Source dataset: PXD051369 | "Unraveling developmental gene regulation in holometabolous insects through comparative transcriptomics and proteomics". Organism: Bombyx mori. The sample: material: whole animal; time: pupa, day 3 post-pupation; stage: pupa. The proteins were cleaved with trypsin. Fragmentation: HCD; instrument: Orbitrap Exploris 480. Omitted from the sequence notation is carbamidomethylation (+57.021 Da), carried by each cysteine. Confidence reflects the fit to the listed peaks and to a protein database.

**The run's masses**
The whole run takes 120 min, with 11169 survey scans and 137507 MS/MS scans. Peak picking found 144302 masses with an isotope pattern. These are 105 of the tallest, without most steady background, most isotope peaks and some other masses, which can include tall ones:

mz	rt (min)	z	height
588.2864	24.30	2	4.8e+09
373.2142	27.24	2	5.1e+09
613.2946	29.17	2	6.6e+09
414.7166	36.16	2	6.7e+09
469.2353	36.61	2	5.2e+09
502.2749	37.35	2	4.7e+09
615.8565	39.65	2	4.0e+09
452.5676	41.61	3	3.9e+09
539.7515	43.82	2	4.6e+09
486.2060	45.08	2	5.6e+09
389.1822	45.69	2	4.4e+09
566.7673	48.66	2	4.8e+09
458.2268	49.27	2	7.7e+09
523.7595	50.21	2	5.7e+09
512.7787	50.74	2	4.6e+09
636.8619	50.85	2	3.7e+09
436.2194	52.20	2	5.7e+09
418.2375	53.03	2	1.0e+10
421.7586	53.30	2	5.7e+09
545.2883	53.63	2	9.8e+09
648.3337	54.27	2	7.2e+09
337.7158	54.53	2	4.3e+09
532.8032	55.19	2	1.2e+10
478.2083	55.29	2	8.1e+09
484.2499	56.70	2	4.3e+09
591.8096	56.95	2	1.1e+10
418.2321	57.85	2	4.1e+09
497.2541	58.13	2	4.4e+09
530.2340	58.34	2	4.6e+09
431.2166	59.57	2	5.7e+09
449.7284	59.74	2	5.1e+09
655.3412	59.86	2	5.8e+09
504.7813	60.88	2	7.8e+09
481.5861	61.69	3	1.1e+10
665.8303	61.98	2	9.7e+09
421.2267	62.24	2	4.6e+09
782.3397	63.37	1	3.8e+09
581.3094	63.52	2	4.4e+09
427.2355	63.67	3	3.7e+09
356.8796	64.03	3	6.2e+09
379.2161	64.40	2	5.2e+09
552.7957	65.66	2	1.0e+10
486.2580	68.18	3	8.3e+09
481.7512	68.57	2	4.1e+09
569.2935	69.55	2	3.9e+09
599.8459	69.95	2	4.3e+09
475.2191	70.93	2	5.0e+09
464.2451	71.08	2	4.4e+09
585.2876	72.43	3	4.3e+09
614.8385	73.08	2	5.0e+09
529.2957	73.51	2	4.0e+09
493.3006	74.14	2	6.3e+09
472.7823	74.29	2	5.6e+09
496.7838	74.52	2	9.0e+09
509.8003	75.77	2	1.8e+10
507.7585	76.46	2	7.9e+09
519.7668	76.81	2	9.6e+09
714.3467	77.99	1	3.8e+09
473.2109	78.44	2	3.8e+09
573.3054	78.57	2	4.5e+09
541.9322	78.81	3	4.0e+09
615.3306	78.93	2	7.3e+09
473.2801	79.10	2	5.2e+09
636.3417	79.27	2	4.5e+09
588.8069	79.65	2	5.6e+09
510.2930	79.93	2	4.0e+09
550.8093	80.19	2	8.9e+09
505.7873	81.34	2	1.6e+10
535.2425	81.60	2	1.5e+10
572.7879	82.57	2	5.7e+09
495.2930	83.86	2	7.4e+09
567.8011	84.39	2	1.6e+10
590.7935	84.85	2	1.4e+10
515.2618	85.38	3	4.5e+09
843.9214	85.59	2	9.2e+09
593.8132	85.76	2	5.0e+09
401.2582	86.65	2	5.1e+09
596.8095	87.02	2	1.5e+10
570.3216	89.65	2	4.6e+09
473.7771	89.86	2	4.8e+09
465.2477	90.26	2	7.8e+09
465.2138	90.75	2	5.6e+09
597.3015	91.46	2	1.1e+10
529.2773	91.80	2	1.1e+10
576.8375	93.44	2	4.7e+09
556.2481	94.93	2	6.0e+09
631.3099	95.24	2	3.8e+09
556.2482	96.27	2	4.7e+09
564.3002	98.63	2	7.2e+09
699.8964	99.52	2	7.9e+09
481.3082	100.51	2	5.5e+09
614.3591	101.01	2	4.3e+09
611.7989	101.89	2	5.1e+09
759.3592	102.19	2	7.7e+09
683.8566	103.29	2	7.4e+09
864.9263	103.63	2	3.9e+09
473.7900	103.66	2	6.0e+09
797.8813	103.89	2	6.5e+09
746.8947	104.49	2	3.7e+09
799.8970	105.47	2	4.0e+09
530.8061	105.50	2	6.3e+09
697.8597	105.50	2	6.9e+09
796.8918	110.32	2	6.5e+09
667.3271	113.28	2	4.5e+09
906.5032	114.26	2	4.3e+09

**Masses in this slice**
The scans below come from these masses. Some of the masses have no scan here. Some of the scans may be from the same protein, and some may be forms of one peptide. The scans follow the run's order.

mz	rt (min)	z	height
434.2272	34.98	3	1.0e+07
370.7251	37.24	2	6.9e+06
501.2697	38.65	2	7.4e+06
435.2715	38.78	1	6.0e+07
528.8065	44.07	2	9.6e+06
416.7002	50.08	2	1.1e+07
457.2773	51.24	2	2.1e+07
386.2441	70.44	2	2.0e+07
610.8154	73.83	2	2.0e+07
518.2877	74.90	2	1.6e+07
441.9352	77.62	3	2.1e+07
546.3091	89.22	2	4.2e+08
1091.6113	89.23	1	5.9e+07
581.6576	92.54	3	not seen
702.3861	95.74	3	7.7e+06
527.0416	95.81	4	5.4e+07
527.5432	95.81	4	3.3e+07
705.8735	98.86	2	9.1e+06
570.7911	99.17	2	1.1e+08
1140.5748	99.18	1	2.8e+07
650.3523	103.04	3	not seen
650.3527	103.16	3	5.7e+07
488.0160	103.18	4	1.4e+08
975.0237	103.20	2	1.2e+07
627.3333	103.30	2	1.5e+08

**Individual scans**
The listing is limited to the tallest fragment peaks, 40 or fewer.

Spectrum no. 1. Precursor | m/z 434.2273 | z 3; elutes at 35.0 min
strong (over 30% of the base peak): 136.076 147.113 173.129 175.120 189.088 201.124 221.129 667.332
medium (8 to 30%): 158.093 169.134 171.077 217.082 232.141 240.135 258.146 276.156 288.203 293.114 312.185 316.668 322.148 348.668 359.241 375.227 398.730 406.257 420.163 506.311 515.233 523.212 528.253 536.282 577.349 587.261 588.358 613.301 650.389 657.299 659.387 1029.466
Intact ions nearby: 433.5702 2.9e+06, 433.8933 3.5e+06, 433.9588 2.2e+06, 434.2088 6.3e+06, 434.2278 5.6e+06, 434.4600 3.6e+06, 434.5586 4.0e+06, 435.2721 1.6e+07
Proposed sequence: DISTSHAAAATVR with an M+1 precursor
P(correct): 0.65
Other candidates: n/a
From: Protein MON2 homolog (A0A8R2R574), if the peptide is right
Fragment ions:
158.093: y1-NH3
175.120: y1
201.124: a2
398.730: y8²⁺
536.282: y11²⁺
659.387: y7

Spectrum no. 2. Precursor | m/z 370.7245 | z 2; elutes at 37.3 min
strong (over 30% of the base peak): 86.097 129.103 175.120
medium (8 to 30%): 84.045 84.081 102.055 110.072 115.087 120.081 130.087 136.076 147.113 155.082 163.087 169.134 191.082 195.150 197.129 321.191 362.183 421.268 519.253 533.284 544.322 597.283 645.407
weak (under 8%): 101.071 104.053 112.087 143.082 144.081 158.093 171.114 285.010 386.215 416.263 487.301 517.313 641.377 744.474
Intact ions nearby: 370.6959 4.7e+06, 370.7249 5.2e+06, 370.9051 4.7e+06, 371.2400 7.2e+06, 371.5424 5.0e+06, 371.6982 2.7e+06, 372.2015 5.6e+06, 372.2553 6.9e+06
Proposed sequence: VPGAALGR
P(correct): 0.99
Other candidates: n/a
From: Protein MON2 homolog (A0A8R2R574)
Fragment ions:
86.097: Imm-L/I
112.087: Imm-R-NH3
158.093: y1-NH3
169.134: a2
175.120: y1
197.129: b2
321.191: y7²⁺
416.263: y4
487.301: y5
544.322: y6
641.377: y7

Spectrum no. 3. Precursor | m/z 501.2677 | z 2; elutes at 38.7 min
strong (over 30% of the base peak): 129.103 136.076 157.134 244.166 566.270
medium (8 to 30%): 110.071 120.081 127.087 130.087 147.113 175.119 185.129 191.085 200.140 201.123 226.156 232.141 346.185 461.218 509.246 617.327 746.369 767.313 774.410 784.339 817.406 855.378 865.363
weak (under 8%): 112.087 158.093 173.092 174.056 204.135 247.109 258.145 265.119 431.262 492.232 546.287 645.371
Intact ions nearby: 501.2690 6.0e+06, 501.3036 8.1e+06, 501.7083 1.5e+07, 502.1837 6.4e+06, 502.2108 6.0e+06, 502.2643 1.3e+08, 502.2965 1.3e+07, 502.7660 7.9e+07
Proposed sequence: ALAEADGNLK
P(correct): 0.99
Other candidates: n/a
From: Protein MON2 homolog (A0A8R2R574)
Fragment ions:
129.103: y1-H2O
130.087: y1-NH3
147.113: y1
157.134: a2
185.129: b2
431.262: y4
546.287: y5
617.327: y6
746.369: y7
817.406: y8

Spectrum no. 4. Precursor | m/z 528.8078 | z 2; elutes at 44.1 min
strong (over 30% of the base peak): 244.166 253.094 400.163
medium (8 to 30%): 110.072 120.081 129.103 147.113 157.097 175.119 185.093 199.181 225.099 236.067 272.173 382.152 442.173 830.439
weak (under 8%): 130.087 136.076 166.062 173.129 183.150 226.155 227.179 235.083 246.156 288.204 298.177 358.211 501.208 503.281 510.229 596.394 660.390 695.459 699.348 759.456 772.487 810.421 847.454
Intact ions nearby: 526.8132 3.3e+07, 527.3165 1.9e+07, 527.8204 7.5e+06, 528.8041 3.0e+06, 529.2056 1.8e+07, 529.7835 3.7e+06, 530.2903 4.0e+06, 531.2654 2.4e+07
Proposed sequence: LIAQQGIDAK
P(correct): 0.90
Other candidates: n/a
From: Protein MON2 homolog (A0A8R2R574)
Fragment ions:
129.103: y1-H2O
130.087: y1-NH3
147.113: y1
199.181: a2
227.179: b2
503.281: y5
830.439: y8

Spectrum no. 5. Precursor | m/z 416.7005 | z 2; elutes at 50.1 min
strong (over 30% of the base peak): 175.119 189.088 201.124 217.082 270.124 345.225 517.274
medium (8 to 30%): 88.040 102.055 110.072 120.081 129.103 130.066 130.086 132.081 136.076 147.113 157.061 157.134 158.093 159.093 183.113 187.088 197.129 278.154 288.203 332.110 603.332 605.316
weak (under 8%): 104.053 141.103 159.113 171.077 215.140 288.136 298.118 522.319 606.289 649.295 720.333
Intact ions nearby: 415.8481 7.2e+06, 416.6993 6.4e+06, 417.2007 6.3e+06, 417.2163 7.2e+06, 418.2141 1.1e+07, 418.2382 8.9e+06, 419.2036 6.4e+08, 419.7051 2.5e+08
Proposed sequence: EWGDGLR
P(correct): 0.85
Other candidates: n/a
From: Solute carrier family 12 member 6 (A0A8R2LV37)
Fragment ions:
88.040: Imm-D
102.055: a1
158.093: y1-NH3
159.093: Imm-W
175.119: y1
288.136: a2
288.203: y2
298.118: b2-H2O
345.225: y3
517.274: y5

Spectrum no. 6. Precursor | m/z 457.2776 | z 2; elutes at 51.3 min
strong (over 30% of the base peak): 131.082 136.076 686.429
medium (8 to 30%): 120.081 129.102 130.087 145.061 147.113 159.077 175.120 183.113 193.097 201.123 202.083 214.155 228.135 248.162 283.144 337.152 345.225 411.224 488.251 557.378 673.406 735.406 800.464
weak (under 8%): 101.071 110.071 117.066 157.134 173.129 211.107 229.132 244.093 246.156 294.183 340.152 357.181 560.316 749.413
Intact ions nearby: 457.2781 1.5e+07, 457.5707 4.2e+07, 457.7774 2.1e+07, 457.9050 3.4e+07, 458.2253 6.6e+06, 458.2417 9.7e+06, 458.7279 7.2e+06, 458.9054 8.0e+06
Proposed sequence: LNEVIVAR
P(correct): 0.99
Other candidates: n/a
From: Solute carrier family 12 member 6 (A0A8R2LV37)
Fragment ions:
175.120: y1
211.107: b2-NH3
228.135: b2
229.132: y2-NH3
246.156: y2
340.152: b3-NH3
345.225: y3
357.181: b3
557.378: y5
800.464: y7

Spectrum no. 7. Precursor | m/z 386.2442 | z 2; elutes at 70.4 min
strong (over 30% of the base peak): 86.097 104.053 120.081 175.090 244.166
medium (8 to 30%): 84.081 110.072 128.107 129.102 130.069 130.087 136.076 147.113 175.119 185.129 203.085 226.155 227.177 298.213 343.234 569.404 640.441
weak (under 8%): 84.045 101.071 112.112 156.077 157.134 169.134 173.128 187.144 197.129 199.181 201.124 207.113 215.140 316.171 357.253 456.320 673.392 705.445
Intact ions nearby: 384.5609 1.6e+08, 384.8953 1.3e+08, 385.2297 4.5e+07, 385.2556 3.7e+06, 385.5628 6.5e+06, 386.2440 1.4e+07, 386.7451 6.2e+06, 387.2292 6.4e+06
Proposed sequence: MALLVPK
P(correct): 0.99
Other candidates: n/a
From: Solute carrier family 12 member 6 (A0A8R2LV37)
Fragment ions:
84.081: Imm-K-NH3
86.097: Imm-L/I
104.053: Imm-M
129.102: y1-H2O
130.087: y1-NH3
147.113: y1
157.134: internal-AL-CO
169.134: internal-VP-CO
175.090: a2
185.129: internal-AL
197.129: internal-VP
199.181: internal-LL-CO
203.085: b2
226.155: y2-H2O
227.177: internal-LL
244.166: y2
298.213: internal-ALL
316.171: b3
343.234: y3
456.320: y4
569.404: y5
640.441: y6

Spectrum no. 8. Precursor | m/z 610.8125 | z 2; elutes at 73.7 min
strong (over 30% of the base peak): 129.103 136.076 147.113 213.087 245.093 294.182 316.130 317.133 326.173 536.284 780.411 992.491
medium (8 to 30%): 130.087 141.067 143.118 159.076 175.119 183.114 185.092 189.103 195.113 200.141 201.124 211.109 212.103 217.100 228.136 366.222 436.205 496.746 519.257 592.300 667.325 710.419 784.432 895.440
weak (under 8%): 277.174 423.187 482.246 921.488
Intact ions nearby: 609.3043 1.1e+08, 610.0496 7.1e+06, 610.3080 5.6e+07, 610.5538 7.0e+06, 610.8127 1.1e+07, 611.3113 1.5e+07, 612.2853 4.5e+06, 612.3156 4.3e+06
Proposed sequence: LNPDLMPTYR with an M+1 precursor
P(correct): 0.99
Other candidates: n/a
From: Solute carrier family 12 member 6 (A0A8R2LV37)
Fragment ions:
136.076: Imm-Y
175.119: y1
200.141: a2
211.109: b2-NH3
228.136: b2
326.173: internal-PDL
423.187: b4-NH3
496.746: y8²⁺
519.257: y4-NH3
536.284: y4
667.325: y5
780.411: y6
895.440: y7
992.491: y8

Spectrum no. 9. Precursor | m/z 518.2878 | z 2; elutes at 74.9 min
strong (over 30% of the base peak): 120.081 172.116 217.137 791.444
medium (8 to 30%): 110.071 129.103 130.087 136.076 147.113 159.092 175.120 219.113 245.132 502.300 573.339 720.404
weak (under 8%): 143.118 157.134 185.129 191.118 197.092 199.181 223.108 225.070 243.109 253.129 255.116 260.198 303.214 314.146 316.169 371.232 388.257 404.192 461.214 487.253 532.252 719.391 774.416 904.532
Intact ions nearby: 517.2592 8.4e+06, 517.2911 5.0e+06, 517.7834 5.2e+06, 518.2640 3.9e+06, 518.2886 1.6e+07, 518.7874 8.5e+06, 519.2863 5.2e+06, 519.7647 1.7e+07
Proposed sequence: MLAFANQLK
P(correct): 0.99
Other candidates: n/a
From: Solute carrier family 12 member 6 (A0A8R2LV37)
Fragment ions:
120.081: Imm-F
129.103: y1-H2O
130.087: y1-NH3
147.113: y1
157.134: internal-LA-CO
185.129: internal-LA
191.118: internal-AF-CO
217.137: a2
219.113: internal-AF
243.109: internal-NQ
245.132: b2
260.198: y2
314.146: internal-ANQ
316.169: b3
371.232: y3-NH3
388.257: y3
404.192: internal-AFAN
461.214: internal-FANQ
502.300: y4
573.339: y5
720.404: y6
774.416: y7-NH3
791.444: y7
904.532: y8

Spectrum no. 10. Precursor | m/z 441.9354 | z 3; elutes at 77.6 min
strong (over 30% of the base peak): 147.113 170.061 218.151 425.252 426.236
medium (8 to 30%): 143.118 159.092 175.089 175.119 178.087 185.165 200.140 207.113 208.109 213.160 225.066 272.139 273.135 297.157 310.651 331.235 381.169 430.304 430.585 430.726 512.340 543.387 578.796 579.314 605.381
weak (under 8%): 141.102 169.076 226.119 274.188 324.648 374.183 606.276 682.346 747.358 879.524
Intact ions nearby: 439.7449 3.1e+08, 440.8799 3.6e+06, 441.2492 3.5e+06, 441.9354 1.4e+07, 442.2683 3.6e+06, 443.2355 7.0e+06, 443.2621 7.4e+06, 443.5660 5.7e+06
Proposed sequence: NWRPQVLVLAK
P(correct): 0.99
Other candidates: n/a
From: Solute carrier family 12 member 6 (A0A8R2LV37)
Fragment ions:
147.113: y1
159.092: Imm-W
200.140: y2-H2O
218.151: y2
273.135: a2
331.235: y3
430.304: y4
512.340: y9²⁺
543.387: y5
605.381: y10²⁺
682.346: b5

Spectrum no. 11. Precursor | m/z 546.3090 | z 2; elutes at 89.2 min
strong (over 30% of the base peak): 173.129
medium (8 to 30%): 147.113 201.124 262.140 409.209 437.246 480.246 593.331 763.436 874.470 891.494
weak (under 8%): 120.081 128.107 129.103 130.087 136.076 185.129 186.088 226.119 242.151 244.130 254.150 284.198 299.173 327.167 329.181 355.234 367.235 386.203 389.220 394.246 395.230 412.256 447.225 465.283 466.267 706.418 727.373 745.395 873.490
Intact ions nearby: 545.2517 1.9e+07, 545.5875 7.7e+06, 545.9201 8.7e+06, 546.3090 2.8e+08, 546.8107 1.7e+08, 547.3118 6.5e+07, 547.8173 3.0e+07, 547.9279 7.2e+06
Proposed sequence: SIQGILAFDK
P(correct): 0.99
Other candidates: n/a
From: MBF2 (A0A8R2AN79)
Fragment ions:
120.081: Imm-F
129.103: y1-H2O
130.087: y1-NH3
147.113: y1
173.129: a2
185.129: internal-LA
186.088: internal-QG
201.124: b2
242.151: internal-IQ
244.130: y2-H2O
262.140: y2
284.198: internal-GIL
299.173: internal-IQG
329.181: b3
355.234: internal-GILA
386.203: b4
409.209: y3
412.256: internal-IQGI
437.246: y8-H2O²⁺
447.225: internal-LAFD
480.246: y4
593.331: y5
706.418: y6
763.436: y7
873.490: y8-H2O
874.470: y8-NH3
891.494: y8

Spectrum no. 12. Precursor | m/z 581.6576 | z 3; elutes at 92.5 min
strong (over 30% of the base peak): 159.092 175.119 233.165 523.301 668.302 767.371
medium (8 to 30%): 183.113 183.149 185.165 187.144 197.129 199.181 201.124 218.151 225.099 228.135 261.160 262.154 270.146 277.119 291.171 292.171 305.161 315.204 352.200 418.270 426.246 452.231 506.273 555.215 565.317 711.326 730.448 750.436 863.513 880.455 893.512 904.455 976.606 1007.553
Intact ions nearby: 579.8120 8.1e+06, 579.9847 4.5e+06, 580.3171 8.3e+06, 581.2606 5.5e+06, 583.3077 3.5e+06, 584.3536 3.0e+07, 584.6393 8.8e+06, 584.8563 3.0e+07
Proposed sequence: SHDSQLVILNLPGPPR
P(correct): 0.99
Other candidates: n/a
From: Solute carrier family 12 member 6 (A0A8R2LV37)
Fragment ions:
175.119: y1
225.099: b2
228.135: internal-LN
262.154: y5²⁺
352.200: y3-NH3
426.246: y4
506.273: y5-NH3
523.301: y5
555.215: b5
668.302: b6
767.371: b7
863.513: y8
880.455: b8
976.606: y9

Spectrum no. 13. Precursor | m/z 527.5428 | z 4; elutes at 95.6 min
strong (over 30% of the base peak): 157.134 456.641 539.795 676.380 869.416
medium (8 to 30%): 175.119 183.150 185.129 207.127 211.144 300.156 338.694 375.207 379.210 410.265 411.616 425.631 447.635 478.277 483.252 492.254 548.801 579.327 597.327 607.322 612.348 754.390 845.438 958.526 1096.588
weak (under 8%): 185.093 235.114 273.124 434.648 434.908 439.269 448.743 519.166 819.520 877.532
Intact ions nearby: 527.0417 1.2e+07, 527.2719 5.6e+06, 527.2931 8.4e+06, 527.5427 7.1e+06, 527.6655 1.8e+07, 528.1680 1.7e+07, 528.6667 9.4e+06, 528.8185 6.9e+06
Proposed sequence: RVENLHFSLPHVPSIFGR with an M+2 precursor
P(correct): 0.99
Other candidates: n/a
From: MBF2 (A0A8R2AN79)
Fragment ions:
175.119: y1
338.694: y6²⁺
375.207: b6²⁺
379.210: y3
448.743: b7²⁺
483.252: b8-H2O²⁺
492.254: b8²⁺
539.795: b9-H2O²⁺
548.801: b9²⁺
579.327: y5
597.327: b10²⁺
612.348: b5
676.380: y6
1096.588: b9

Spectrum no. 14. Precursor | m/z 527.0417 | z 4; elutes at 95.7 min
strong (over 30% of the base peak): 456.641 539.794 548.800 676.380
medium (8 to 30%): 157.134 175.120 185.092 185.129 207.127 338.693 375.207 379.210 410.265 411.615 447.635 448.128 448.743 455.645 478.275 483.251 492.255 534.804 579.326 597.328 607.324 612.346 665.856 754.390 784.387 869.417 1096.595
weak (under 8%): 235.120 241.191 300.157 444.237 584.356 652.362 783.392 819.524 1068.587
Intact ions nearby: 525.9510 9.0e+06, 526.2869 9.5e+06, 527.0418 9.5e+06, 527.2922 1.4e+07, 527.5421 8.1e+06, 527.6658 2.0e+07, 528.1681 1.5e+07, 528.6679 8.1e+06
Proposed sequence: RVENLHFSLPHVPSIFGR
P(correct): 0.99
Other candidates: n/a
From: MBF2 (A0A8R2AN79)
Fragment ions:
175.120: y1
185.092: internal-PS
207.127: internal-PH-CO
235.120: internal-PH
338.693: y6²⁺
375.207: b6²⁺
379.210: y3
444.237: b11³⁺
448.743: b7²⁺
483.251: b8-H2O²⁺
492.255: b8²⁺
539.794: b9-H2O²⁺
548.800: b9²⁺
579.326: y5
584.356: a5
597.328: b10²⁺
612.346: b5
665.856: b11²⁺
676.380: y6
1096.595: b9
Likely interfering peptide: ALDFEVFGR [z=2] - b2 185.129, b3 300.157, y5 607.324, y6 754.390, y7 869.417

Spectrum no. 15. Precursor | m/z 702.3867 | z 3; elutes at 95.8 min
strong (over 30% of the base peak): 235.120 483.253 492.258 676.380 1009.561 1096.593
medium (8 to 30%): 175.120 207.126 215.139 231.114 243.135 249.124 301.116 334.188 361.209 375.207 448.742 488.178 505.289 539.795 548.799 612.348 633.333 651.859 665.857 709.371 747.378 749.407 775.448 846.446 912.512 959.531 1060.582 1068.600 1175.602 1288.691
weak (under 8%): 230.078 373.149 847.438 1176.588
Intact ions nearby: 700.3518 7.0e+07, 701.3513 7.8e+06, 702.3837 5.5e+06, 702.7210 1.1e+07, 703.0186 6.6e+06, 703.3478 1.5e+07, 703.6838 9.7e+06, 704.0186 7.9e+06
The same neutral mass as scan 14, in a different charge state and at about the same time. Shared peaks include that scan's b6²⁺, b7²⁺, b8²⁺, b9, b9²⁺, b11²⁺, y1 and y6.
Proposed sequence: RVENLHFSLPHVPSIFGR
P(correct): 0.99
Other candidates: n/a
From: MBF2 (A0A8R2AN79)
Fragment ions:
175.120: y1
207.126: internal-PH-CO
235.120: internal-PH
334.188: internal-PHV
375.207: b6²⁺
448.742: b7²⁺
483.253: b8-H2O²⁺
492.258: b8²⁺
505.289: y9²⁺
539.795: b9-H2O²⁺
548.799: b9²⁺
612.348: b5
665.857: b11²⁺
676.380: y6
749.407: b6
775.448: y7
912.512: y8
1009.561: y9
1068.600: a9
1096.593: b9
Likely interfering peptide: EFNDALELDTIVNASGDRK [z=3] - y6 633.333, y7 747.378, y8 846.446, y9 959.531, y10 1060.582, y11 1175.602, y12 1288.691

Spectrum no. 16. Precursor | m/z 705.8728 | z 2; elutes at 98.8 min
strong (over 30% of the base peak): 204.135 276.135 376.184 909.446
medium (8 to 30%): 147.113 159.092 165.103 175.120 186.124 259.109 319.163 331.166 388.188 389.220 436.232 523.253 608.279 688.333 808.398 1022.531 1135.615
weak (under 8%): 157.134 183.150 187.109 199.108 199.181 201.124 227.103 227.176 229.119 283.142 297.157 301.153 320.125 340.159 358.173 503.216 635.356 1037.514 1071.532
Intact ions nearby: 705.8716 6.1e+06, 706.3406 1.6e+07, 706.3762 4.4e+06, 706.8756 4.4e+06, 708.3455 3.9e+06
Proposed sequence: FQLLTTVGDFNR
P(correct): 0.99
Other candidates: n/a
From: Protein MON2 homolog (A0A8R2R574)
Fragment ions:
175.120: y1
259.109: b2-NH3
276.135: b2
320.125: internal-GDF
389.220: b3
436.232: y3
608.279: y5
808.398: y7
909.446: y8
1022.531: y9
1135.615: y10

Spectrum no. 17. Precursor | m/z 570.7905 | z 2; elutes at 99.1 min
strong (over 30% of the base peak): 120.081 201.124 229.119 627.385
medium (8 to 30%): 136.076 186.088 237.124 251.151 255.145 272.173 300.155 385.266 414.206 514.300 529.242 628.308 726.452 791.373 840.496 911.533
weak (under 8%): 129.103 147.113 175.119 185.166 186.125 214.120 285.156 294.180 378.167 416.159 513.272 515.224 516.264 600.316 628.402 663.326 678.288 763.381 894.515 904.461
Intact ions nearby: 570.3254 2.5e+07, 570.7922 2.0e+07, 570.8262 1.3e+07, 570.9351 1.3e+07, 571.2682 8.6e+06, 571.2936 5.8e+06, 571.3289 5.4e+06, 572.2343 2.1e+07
Proposed sequence: IHYDVYIFA
P(correct): 0.99
Other candidates: n/a
From: MBF2 (A0A8R2AN79)
Fragment ions:
120.081: Imm-F
136.076: Imm-Y
237.124: y2
251.151: b2
378.167: internal-YDV
416.159: internal-HYD
513.272: y4
515.224: internal-HYDV
529.242: b4
600.316: a5
628.308: b5
763.381: a6
791.373: b6
904.461: b7
Likely interfering peptide: DLANVLEIPR [z=2] - y1 175.119, b2 229.119, y2 272.173, b3 300.155, y4 514.300, y5 627.385, y6 726.452, y7 840.496, y8 911.533

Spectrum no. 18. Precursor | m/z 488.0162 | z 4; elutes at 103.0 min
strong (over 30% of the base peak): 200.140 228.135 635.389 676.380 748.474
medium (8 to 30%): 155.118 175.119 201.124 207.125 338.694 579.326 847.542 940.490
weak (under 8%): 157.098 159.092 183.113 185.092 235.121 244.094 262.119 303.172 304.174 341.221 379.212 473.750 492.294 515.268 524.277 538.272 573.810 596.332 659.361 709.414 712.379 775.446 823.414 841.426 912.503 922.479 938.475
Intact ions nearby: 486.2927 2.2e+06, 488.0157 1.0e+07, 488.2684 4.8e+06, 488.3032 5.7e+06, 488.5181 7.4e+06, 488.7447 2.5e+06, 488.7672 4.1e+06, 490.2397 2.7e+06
Against scan 14, the neutral mass is about 156.10 Da lighter. Recurring here: scan 14's y1, y3, y5, y6 and y6²⁺. Moved by the same mass: scan 14's b9 to 940.490 (b8 here).
Proposed sequence: VENLHFSLPHVPSIFGR
P(correct): 0.99
Other candidates: n/a
From: MBF2 (A0A8R2AN79)
Fragment ions:
175.119: y1
201.124: a2
338.694: y6²⁺
379.212: y3
492.294: y4
579.326: y5
596.332: y11-H2O²⁺
676.380: y6
775.446: y7
912.503: y8
922.479: b8-H2O
940.490: b8

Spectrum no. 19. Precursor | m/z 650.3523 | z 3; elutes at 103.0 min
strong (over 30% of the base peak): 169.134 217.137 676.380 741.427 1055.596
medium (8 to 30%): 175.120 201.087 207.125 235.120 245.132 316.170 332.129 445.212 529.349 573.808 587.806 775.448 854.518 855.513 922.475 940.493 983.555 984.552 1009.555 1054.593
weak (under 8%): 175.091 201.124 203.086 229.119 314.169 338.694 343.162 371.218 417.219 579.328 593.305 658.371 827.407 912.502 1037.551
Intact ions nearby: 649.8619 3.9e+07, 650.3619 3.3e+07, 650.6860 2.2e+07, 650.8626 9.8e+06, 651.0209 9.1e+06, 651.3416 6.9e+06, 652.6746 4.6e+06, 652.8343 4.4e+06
The same neutral mass as scan 18, at another charge and at about the same time. The peaks in common include scan 18's b8, y1, y5, y6, y6²⁺, y7 and y8.
Proposed sequence: VENLHFSLPHVPSIFGR
P(correct): 0.99
Other candidates: n/a
From: MBF2 (A0A8R2AN79)
Fragment ions:
175.120: y1
201.124: a2
229.119: b2
338.694: y6²⁺
343.162: b3
579.328: y5
587.806: b10²⁺
593.305: b5
658.371: y6-H2O
676.380: y6
775.448: y7
827.407: b7
912.502: y8
922.475: b8-H2O
940.493: b8
1009.555: y9
1037.551: b9

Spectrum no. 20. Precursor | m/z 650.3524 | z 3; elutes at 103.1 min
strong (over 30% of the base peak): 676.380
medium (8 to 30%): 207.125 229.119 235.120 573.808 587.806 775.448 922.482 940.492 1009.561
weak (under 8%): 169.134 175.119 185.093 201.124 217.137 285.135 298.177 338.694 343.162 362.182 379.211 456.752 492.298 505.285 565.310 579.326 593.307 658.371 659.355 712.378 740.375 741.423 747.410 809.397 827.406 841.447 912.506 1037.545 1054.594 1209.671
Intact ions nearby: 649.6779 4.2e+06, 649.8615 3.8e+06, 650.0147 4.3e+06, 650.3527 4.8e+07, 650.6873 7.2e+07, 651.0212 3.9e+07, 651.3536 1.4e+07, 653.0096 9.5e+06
Same precursor as scan 19 and at about the same time. Recurring here: scan 19's b10²⁺, y1, y5, y6, y6²⁺, y7, y8 and y9.
Proposed sequence: VENLHFSLPHVPSIFGR
P(correct): 0.99
Other candidates: n/a
From: MBF2 (A0A8R2AN79)
Fragment ions:
175.119: y1
185.093: internal-PS
201.124: a2
207.125: internal-PH-CO
229.119: b2
235.120: internal-PH
285.135: internal-HF
298.177: internal-SLP
338.694: y6²⁺
343.162: b3
362.182: y3-NH3
379.211: y3
492.298: y4
505.285: y9²⁺
565.310: a5
579.326: y5
587.806: b10²⁺
593.307: b5
658.371: y6-H2O
659.355: y6-NH3
676.380: y6
712.378: a6
740.375: b6
747.410: y13²⁺
775.448: y7
809.397: b7-H2O
827.406: b7
912.506: y8
922.482: b8-H2O
940.492: b8
1009.561: y9
1037.545: b9
1209.671: y11

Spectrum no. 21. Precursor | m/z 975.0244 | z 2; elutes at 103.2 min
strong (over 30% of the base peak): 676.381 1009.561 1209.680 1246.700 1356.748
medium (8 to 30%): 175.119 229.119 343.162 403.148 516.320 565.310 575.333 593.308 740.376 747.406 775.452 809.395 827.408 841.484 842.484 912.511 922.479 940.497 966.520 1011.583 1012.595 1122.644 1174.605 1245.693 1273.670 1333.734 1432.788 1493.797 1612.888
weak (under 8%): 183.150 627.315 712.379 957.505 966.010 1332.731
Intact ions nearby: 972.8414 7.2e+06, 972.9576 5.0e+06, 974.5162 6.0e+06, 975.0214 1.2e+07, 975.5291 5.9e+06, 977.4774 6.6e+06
The same neutral mass as scan 19, in a different charge state and at about the same time. Shared peaks include that scan's b5, b7, b8, y1, y6, y7, y8 and y9.
Proposed sequence: VENLHFSLPHVPSIFGR
P(correct): 0.99
Other candidates: n/a
From: MBF2 (A0A8R2AN79)
Fragment ions:
175.119: y1
229.119: b2
343.162: b3
565.310: a5
593.308: b5
676.381: y6
712.379: a6
740.376: b6
747.406: y13²⁺
775.452: y7
809.395: b7-H2O
827.408: b7
912.511: y8
922.479: b8-H2O
940.497: b8
966.520: precursor-NH3²⁺
1009.561: y9
1122.644: y10
1174.605: b10
1209.680: y11
1273.670: b11
1356.748: y12
1493.797: y13

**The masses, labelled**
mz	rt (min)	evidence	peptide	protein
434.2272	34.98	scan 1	DISTSHAAAATVR with an M+1 precursor (uncertain)	Protein MON2 homolog (A0A8R2R574), if the peptide is right
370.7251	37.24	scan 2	VPGAALGR	Protein MON2 homolog (A0A8R2R574)
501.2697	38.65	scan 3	ALAEADGNLK	Protein MON2 homolog (A0A8R2R574)
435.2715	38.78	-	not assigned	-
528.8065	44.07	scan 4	LIAQQGIDAK	Protein MON2 homolog (A0A8R2R574)
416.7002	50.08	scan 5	EWGDGLR	Solute carrier family 12 member 6 (A0A8R2LV37)
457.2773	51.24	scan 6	LNEVIVAR	Solute carrier family 12 member 6 (A0A8R2LV37)
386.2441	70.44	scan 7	MALLVPK	Solute carrier family 12 member 6 (A0A8R2LV37)
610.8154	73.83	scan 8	LNPDLMPTYR with an M+1 precursor	Solute carrier family 12 member 6 (A0A8R2LV37)
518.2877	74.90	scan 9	MLAFANQLK	Solute carrier family 12 member 6 (A0A8R2LV37)
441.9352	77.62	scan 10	NWRPQVLVLAK	Solute carrier family 12 member 6 (A0A8R2LV37)
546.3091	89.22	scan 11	SIQGILAFDK	MBF2 (A0A8R2AN79)
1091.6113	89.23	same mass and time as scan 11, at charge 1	SIQGILAFDK	MBF2 (A0A8R2AN79)
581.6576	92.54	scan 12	SHDSQLVILNLPGPPR	Solute carrier family 12 member 6 (A0A8R2LV37)
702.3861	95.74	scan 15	RVENLHFSLPHVPSIFGR	MBF2 (A0A8R2AN79)
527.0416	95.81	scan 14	RVENLHFSLPHVPSIFGR	MBF2 (A0A8R2AN79)
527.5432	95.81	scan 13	RVENLHFSLPHVPSIFGR with an M+2 precursor	MBF2 (A0A8R2AN79)
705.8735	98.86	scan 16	FQLLTTVGDFNR	Protein MON2 homolog (A0A8R2R574)
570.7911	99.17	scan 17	IHYDVYIFA	MBF2 (A0A8R2AN79)
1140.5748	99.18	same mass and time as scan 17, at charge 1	IHYDVYIFA	MBF2 (A0A8R2AN79)
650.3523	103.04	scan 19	VENLHFSLPHVPSIFGR	MBF2 (A0A8R2AN79)
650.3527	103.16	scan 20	VENLHFSLPHVPSIFGR	MBF2 (A0A8R2AN79)
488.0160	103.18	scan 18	VENLHFSLPHVPSIFGR	MBF2 (A0A8R2AN79)
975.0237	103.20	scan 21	VENLHFSLPHVPSIFGR	MBF2 (A0A8R2AN79)
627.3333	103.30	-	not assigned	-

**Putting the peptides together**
- Scans 2, 3, 4 and 16: 4 peptides of Protein MON2 homolog (A0A8R2R574). These scans cover residues 93-102, 183-192, 1131-1142 and 1439-1446 of its 1607 residues. Scan 1 may belong here too.
- Scans 5, 6, 7, 8, 9, 10 and 12: 7 peptides of Solute carrier family 12 member 6 (A0A8R2LV37). These scans cover residues 633-639, 662-682, 684-692, 797-803 and 1058-1081 of its 1120 residues.
- Scans 11, 13, 14, 15, 17, 18, 19, 20 and 21: 4 peptides of MBF2 (A0A8R2AN79). These scans cover residues 48-75 and 106-114 of its 114 residues.